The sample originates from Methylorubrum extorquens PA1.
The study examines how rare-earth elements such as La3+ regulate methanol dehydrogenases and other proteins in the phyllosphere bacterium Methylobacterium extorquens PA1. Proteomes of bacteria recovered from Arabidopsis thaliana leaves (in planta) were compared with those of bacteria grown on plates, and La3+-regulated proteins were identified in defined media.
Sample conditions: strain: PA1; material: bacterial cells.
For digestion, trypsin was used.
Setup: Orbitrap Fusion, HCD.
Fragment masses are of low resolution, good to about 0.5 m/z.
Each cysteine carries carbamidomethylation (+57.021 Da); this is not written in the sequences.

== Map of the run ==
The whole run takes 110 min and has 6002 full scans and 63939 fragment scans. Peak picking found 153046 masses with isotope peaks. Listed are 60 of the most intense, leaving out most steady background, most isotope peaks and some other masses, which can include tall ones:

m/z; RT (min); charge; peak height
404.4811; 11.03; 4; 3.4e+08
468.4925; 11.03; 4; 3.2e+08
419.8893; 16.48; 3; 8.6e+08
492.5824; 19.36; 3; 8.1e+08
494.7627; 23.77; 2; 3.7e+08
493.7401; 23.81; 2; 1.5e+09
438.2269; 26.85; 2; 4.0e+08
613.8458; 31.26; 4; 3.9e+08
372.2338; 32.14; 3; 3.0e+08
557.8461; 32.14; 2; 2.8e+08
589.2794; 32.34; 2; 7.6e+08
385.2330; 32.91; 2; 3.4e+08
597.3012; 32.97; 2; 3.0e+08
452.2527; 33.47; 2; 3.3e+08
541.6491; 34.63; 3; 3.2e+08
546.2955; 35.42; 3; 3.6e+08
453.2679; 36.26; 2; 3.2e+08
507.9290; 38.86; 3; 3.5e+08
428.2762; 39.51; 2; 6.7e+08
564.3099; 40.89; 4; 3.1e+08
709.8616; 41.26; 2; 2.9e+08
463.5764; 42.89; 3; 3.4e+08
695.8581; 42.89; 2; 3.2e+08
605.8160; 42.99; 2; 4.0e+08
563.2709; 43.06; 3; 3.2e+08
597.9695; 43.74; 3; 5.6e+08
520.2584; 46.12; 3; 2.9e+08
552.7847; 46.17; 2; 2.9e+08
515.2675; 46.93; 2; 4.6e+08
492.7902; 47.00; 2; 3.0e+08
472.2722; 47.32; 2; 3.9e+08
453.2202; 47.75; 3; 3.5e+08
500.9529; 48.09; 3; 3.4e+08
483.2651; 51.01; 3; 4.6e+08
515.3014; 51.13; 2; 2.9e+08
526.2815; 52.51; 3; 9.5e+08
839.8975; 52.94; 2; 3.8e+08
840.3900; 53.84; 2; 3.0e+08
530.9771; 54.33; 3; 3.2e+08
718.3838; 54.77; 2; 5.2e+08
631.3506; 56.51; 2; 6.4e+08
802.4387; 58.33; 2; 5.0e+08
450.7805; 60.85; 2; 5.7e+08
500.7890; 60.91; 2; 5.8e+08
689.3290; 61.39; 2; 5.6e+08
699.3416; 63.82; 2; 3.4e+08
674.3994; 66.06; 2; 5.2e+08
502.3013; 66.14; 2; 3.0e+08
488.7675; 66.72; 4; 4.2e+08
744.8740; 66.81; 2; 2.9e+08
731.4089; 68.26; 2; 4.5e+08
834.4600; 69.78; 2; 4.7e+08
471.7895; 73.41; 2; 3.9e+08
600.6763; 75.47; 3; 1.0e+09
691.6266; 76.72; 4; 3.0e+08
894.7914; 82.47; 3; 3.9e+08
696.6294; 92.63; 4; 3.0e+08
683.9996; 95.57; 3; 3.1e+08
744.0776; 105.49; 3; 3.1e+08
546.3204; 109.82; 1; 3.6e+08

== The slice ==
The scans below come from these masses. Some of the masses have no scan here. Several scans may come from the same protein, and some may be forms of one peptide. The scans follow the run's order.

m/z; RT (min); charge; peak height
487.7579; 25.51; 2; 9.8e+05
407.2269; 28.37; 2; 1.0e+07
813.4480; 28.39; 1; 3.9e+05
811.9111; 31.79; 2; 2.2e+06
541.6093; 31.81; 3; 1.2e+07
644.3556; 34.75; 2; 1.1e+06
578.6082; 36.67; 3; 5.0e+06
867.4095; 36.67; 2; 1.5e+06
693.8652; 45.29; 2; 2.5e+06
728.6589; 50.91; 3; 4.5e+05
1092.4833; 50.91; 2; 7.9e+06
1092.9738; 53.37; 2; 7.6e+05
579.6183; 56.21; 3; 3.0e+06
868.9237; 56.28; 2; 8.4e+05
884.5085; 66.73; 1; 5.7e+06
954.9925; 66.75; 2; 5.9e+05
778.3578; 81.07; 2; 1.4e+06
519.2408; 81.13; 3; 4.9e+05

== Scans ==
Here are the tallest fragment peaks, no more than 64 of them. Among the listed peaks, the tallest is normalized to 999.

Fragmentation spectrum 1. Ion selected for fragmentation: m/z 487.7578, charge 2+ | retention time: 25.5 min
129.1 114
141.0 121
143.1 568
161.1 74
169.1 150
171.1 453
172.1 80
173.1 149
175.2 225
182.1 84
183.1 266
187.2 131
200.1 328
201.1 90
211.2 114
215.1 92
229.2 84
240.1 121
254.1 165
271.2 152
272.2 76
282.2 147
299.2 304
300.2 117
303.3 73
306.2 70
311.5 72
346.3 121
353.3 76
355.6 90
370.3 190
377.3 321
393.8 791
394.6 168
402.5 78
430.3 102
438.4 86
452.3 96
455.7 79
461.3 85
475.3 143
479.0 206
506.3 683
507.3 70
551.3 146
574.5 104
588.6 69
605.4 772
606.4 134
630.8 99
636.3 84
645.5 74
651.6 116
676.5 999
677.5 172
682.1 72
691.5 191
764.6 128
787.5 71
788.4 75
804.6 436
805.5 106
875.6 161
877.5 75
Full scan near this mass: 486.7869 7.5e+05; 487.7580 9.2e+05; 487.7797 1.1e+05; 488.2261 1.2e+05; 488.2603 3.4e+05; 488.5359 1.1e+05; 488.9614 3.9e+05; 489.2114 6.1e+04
Sequence: VAQAVEAMR
Probability correct: 0.99
Protein: (5-formylfuran-3-yl)methyl phosphate synthase (KEC54_10430, A0AAX3WK93, Methylorubrum extorquens)
Labelled peaks:
143.1	a2
171.1	b2
175.2	y1
271.2	a3
282.2	b3-NH3
299.2	b3
303.3	y5++
306.2	y2
353.3	b4-NH3
370.3	b4
377.3	y3
438.4	y8++
452.3	b5-NH3
479.0	precursor-H2O++
506.3	y4
507.3	y4 13C
605.4	y5
606.4	y5 13C
651.6	b7-H2O
676.5	y6
677.5	y6 13C
787.5	y7-NH3
804.6	y7
805.5	y7 13C
875.6	y8

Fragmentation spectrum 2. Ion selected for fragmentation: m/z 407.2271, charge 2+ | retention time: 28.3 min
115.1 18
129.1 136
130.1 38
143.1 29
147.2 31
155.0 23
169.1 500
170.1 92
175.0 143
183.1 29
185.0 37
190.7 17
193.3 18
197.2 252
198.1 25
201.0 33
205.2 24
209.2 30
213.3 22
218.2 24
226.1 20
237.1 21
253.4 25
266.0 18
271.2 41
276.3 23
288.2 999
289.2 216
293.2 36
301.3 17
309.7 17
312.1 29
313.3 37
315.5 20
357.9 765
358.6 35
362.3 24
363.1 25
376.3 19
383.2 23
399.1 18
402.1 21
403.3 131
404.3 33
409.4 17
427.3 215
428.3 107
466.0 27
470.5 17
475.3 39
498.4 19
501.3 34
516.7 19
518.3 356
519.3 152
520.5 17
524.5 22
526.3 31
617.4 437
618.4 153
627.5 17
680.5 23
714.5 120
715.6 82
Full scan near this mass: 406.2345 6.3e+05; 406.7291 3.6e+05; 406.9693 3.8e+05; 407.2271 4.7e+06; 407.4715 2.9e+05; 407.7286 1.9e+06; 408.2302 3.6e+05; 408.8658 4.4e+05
Sequence: VPVDDIR
Probability correct: 0.99
Protein: DNA gyrase subunit A (gyrA, A0A1P8QMZ6, Methylorubrum extorquens)
Labelled peaks:
169.1	a2
175.0	y1
197.2	b2
271.2	y2-NH3
288.2	y2
357.9	y6++
403.3	y3
404.3	y3 13C
501.3	y4-NH3
518.3	y4
519.3	y4 13C
526.3	b5
617.4	y5
618.4	y5 13C
714.5	y6

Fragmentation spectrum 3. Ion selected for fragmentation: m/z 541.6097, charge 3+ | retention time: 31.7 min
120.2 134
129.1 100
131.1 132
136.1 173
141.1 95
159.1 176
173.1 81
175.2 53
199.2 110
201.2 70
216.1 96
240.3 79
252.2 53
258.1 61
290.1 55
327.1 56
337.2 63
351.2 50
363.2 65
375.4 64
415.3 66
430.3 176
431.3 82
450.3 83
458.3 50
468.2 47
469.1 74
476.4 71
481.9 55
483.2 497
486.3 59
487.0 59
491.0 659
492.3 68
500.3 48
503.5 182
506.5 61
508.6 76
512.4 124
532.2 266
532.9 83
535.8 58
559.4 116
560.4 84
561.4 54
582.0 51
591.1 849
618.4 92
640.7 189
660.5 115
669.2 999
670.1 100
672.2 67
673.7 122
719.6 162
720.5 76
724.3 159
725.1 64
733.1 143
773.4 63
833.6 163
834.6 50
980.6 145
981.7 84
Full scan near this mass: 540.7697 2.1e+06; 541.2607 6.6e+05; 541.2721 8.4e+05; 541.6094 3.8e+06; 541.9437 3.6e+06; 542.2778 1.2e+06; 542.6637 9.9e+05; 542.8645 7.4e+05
Sequence: ASQGVTVFNTDKAER
Probability correct: 0.99
Protein: DNA gyrase subunit A (gyrA, A0A1P8QMZ6, Methylorubrum extorquens)
Labelled peaks:
120.2	Imm-F
131.1	a2
141.1	b2-H2O
159.1	b2
175.2	y1
375.4	y3
483.2	y13-H2O+++
491.0	y8++
503.5	y4 or b10++
591.1	y10++
618.4	y5
640.7	y11++
669.2	y12++
719.6	y6
720.5	y6 13C
733.1	y13++
833.6	y7
834.6	y7 13C
980.6	y8
981.7	y8 13C

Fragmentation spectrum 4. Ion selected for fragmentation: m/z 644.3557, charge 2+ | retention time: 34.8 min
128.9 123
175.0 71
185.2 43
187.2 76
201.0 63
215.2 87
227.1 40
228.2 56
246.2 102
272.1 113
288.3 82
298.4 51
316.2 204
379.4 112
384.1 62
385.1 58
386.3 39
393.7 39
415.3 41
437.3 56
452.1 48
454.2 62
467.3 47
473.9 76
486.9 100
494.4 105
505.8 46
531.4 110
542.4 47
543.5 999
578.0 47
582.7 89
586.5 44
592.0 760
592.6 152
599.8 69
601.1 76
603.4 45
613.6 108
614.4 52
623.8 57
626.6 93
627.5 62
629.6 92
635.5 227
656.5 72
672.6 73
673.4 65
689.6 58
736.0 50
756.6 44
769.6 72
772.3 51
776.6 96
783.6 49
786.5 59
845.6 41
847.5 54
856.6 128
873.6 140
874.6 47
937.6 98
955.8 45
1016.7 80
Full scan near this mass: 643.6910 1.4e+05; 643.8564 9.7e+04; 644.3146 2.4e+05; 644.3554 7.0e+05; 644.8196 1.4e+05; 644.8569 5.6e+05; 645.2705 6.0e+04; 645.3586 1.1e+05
Sequence: SDIVSISSARPR
Probability correct: 0.99
Protein: (5-formylfuran-3-yl)methyl phosphate synthase (KEC54_10430, A0AAX3WK93, Methylorubrum extorquens)
Labelled peaks:
185.2	b2-H2O
272.1	y2
288.3	a3
298.4	b3-H2O
316.2	b3
415.3	b4
486.9	y9++
543.5	y10++
586.5	y5
592.0	y11-H2O++
635.5	precursor-H2O++
656.5	y6-NH3
769.6	y7-NH3
786.5	y7
856.6	y8-NH3
873.6	y8
874.6	y8 13C
1016.7	b10

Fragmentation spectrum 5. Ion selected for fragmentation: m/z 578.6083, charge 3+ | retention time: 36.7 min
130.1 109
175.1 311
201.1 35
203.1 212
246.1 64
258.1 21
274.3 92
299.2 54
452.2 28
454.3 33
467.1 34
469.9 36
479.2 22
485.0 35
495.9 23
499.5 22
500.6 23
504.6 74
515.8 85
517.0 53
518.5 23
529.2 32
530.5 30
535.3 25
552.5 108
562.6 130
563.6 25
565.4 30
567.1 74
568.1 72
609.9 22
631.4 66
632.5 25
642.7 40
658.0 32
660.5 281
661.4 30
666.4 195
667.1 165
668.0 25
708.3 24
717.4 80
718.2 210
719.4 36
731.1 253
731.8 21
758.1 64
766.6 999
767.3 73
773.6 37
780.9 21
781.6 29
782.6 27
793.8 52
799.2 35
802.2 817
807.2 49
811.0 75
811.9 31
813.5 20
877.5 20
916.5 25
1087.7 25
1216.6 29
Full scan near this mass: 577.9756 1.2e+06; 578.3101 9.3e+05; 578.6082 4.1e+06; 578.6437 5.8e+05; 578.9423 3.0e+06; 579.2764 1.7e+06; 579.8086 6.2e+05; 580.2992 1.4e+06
Sequence: MAAELDREVSQEEAR
Probability correct: 0.99
Protein: Flagellar FliJ protein (fliJ, A0A1S1P7F6, Methylorubrum extorquens)
Labelled peaks:
175.1	y1 or a2
203.1	b2
274.3	b3
552.5	y9++
609.9	y10++
631.4	b6
666.4	y11++
731.1	y12++
766.6	y13++
802.2	y14++
916.5	b8

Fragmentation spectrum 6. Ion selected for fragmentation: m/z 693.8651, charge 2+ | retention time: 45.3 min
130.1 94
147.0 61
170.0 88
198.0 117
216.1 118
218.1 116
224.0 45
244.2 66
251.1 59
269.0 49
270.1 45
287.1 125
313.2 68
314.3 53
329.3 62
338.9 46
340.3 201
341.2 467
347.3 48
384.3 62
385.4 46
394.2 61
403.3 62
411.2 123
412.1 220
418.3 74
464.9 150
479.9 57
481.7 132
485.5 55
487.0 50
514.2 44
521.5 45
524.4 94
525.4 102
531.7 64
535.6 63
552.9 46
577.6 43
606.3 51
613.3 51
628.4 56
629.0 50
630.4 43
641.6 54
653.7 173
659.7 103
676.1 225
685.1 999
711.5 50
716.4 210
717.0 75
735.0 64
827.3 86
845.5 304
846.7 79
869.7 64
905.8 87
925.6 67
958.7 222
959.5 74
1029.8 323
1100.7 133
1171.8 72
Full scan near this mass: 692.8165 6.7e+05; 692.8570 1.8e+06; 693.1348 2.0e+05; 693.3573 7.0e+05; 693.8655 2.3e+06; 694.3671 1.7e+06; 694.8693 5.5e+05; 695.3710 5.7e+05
Sequence: QSAAALEGQLAEAK
Probability correct: 0.99
Protein: Flagellar FliJ protein (fliJ, A0A1S1P7F6, Methylorubrum extorquens)
Labelled peaks:
130.1	y1-NH3
147.0	y1
198.0	b2-H2O
216.1	b2
218.1	y2
287.1	b3
329.3	y3-H2O
340.3	b4-H2O
341.2	b4-NH3
347.3	y3
411.2	b5-H2O
412.1	b5-NH3
418.3	y4
479.9	y9++
524.4	b6-H2O
525.4	b6-NH3
641.6	y6-H2O
659.7	y6
685.1	precursor-H2O++
711.5	b8-NH3
716.4	y7
845.5	y8
846.7	y8 13C
958.7	y9
959.5	y9 13C
1029.8	y10
1100.7	y11
1171.8	y12

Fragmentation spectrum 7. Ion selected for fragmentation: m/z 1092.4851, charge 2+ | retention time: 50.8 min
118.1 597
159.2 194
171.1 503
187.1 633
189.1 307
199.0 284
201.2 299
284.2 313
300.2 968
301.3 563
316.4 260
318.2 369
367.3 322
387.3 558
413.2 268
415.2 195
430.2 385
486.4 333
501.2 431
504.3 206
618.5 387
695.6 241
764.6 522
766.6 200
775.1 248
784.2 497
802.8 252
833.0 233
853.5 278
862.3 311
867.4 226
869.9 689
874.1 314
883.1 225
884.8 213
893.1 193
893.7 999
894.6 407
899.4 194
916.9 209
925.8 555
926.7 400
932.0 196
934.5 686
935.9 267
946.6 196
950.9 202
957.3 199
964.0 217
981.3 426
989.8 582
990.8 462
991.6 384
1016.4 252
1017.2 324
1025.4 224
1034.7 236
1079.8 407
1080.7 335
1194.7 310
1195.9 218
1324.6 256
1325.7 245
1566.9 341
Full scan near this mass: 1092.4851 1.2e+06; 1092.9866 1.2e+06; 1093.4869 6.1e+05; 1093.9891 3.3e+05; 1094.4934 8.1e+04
Sequence: VVSVEHIEGEDENENGEEAV
Probability correct: 0.99
Protein: DNA gyrase subunit A (gyrA, A0A1P8QMZ6, Methylorubrum extorquens)
Labelled peaks:
118.1	y1
171.1	a2 or y2-H2O
189.1	y2
318.2	y3
367.3	b4-H2O
504.3	y5
618.5	y6
764.6	b7
784.2	b14++
893.7	b8
894.6	b8 13C
950.9	b9
1079.8	b10
1080.7	b10 13C
1194.7	b11
1195.9	b11 13C
1566.9	b14

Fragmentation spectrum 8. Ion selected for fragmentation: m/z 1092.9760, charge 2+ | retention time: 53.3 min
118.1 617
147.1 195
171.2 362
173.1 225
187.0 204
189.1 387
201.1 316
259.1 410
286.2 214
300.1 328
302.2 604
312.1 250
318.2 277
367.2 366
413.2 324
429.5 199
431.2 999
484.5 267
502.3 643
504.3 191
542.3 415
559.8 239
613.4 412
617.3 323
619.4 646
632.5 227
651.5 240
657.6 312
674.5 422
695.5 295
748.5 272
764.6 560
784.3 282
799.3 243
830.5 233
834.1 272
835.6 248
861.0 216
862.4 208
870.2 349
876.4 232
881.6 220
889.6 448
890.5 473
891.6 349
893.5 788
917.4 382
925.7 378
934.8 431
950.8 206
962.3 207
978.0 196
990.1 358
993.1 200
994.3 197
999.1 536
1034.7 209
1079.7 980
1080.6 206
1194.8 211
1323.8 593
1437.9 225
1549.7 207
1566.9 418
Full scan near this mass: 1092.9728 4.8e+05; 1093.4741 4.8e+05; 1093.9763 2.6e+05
Relative to scan 7, this peptide measures about 0.98 Da heavier. The peaks in common include that scan's b8, b10, b11, b14, y1, y2, y3 and y5.
Sequence: VVSVEHIEGEDENEN[+0.9840]GEEAV
Probability correct: 0.90
Protein: DNA gyrase subunit A (gyrA, A0A1P8QMZ6, Methylorubrum extorquens)
Labelled peaks:
118.1	y1
171.2	a2
189.1	y2
286.2	b3
318.2	y3
367.2	b4-H2O
504.3	y5
619.4	y6
651.5	b6
748.5	y7
764.6	b7
862.4	y8
870.2	b16++
893.5	b8
950.8	b9 or y17++
999.1	b18++
1034.7	b19++ or y19-H2O++
1079.7	b10
1080.6	b10 13C
1194.8	b11
1323.8	b12
1437.9	b13
1549.7	b14-NH3
1566.9	b14

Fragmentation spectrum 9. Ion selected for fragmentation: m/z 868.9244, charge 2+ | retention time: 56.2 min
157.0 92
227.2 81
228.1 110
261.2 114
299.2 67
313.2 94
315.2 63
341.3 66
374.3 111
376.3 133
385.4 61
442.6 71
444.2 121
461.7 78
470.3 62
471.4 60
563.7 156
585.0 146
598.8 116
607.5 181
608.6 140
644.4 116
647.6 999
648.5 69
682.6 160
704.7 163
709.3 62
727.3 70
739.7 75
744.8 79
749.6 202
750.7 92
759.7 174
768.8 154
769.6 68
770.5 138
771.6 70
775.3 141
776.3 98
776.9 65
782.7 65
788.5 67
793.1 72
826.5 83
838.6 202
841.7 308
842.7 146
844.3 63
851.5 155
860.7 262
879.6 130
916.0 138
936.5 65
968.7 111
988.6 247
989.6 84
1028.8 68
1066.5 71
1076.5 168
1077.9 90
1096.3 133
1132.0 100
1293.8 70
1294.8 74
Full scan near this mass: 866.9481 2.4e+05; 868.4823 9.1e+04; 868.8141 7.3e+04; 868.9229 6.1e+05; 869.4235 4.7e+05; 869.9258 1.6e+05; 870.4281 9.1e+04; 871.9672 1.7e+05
Sequence: AGISDPAHFAYPTYAR
Probability correct: 0.99
Protein: Flagellar FliJ protein (fliJ, A0A1S1P7F6, Methylorubrum extorquens)
Labelled peaks:
444.2	b5
563.7	y9++
607.5	y5
647.6	y11++
739.7	y13-H2O++
749.6	b8
750.7	b8 13C
770.5	y6
771.6	y6 13C
841.7	y7
842.7	y7 13C
988.6	y8
989.6	y8 13C
1293.8	y11

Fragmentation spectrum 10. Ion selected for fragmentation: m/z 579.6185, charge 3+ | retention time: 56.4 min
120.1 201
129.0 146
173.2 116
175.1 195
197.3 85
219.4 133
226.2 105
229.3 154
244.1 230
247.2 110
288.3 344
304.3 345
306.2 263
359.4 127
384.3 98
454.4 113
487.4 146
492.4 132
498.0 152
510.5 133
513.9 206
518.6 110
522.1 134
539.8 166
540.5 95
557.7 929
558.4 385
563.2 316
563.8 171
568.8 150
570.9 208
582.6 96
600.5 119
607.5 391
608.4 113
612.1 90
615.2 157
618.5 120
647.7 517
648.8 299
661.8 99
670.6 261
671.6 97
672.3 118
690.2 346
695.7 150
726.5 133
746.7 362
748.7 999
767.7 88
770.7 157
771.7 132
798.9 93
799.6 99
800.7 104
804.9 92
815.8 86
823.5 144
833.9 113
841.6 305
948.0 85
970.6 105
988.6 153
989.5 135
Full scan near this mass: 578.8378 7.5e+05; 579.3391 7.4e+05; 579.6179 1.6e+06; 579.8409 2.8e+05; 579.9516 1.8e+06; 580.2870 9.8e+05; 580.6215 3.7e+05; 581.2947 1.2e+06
The same neutral mass as scan 9, in a different charge state and at about the same time. The peaks in common include scan 9's y5, y7, y8 and y11++.
Sequence: AGISDPAHFAYPTYAR
Probability correct: 0.99
Protein: Flagellar FliJ protein (fliJ, A0A1S1P7F6, Methylorubrum extorquens)
Labelled peaks:
120.1	Imm-F
175.1	y1
229.3	y2-NH3
304.3	y5++
492.4	y4-H2O
510.5	y4
563.2	y9++
607.5	y5
608.4	y5 13C
647.7	y11++
746.7	b14++
748.7	y13++
804.9	y14++
841.6	y7
988.6	y8

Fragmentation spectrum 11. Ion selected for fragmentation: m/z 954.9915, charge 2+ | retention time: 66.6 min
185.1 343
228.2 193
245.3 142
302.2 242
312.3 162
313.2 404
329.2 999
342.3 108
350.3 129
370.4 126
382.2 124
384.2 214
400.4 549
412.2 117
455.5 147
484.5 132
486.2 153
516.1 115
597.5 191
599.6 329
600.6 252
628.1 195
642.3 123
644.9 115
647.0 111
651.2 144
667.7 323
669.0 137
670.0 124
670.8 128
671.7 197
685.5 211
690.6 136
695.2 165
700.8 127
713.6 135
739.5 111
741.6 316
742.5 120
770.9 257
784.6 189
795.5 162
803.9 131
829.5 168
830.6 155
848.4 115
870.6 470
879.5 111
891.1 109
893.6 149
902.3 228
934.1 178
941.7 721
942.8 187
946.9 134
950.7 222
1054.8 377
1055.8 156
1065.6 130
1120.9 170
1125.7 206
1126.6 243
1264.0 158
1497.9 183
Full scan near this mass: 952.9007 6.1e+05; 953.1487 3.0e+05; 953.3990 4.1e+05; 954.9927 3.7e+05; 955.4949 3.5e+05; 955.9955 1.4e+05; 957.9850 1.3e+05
Sequence: IAVGAADDAALAEAAAQAPGR
Probability correct: 0.99
Protein: (5-formylfuran-3-yl)methyl phosphate synthase (KEC54_10430, A0AAX3WK93, Methylorubrum extorquens)
Labelled peaks:
312.3	y3-NH3
329.2	y3
400.4	y4
455.5	a6
599.6	y6
685.5	a8
713.6	b8
741.6	y8
742.5	y8 13C
784.6	b9
870.6	y9
941.7	y10
942.8	y10 13C
950.7	b11-H2O
1054.8	y11
1055.8	y11 13C
1125.7	y12
1497.9	y16

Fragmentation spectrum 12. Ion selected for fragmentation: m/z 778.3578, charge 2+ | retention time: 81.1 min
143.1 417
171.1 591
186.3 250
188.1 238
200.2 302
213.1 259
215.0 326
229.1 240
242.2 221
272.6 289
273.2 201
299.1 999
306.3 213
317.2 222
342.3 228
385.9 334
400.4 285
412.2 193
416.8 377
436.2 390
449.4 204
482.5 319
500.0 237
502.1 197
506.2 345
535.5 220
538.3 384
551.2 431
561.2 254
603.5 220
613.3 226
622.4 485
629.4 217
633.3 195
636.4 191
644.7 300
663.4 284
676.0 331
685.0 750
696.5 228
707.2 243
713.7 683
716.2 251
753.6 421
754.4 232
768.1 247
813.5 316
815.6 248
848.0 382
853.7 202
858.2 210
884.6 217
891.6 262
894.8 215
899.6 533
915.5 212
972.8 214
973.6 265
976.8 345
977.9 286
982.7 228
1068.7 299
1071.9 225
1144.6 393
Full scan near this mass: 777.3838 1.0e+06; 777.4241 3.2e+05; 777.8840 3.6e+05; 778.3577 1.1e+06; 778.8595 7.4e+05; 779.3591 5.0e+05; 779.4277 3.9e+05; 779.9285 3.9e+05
Sequence: VAQIEMMMADFNR
Probability correct: 0.99
Protein: Flagellar FliJ protein (fliJ, A0A1S1P7F6, Methylorubrum extorquens)
Labelled peaks:
143.1	a2
171.1	b2
299.1	b3
412.2	b4
436.2	y3
551.2	y4
622.4	y5
629.4	y10++
1144.6	y9

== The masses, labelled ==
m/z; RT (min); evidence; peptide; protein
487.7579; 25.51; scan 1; VAQAVEAMR; (5-formylfuran-3-yl)methyl phosphate synthase (A0AAX3WK93)
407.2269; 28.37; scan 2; VPVDDIR; gyrA
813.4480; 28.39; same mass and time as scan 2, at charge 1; VPVDDIR; gyrA
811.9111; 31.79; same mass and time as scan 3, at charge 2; ASQGVTVFNTDKAER; gyrA
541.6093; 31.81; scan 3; ASQGVTVFNTDKAER; gyrA
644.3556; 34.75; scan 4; SDIVSISSARPR; (5-formylfuran-3-yl)methyl phosphate synthase (A0AAX3WK93)
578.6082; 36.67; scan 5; MAAELDREVSQEEAR; fliJ
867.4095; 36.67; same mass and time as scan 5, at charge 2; MAAELDREVSQEEAR; fliJ
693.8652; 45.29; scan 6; QSAAALEGQLAEAK; fliJ
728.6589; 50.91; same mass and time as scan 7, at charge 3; VVSVEHIEGEDENENGEEAV; gyrA
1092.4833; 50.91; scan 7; VVSVEHIEGEDENENGEEAV; gyrA
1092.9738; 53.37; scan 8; VVSVEHIEGEDENEN[+0.9840]GEEAV; gyrA
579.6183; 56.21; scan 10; AGISDPAHFAYPTYAR; fliJ
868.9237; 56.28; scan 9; AGISDPAHFAYPTYAR; fliJ
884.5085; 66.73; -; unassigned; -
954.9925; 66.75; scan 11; IAVGAADDAALAEAAAQAPGR; (5-formylfuran-3-yl)methyl phosphate synthase (A0AAX3WK93)
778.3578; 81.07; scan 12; VAQIEMMMADFNR; fliJ
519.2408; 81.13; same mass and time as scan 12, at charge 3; VAQIEMMMADFNR; fliJ

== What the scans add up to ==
- Scans 1, 4 and 11: 3 peptides of (5-formylfuran-3-yl)methyl phosphate synthase (KEC54_10430, A0AAX3WK93, Methylorubrum extorquens). These scans cover residues 2-13, 95-115 and 220-228 of its 236 residues.
- Scans 2, 3, 7 and 8: 3 peptides of DNA gyrase subunit A (gyrA, A0A1P8QMZ6, Methylorubrum extorquens). These scans cover residues 866-872 and 877-911 of its 911 residues.
- Scans 5, 6, 9, 10 and 12: 4 peptides of Flagellar FliJ protein (fliJ, A0A1S1P7F6, Methylorubrum extorquens). These scans cover residues 22-65 and 76-89 of its 134 residues.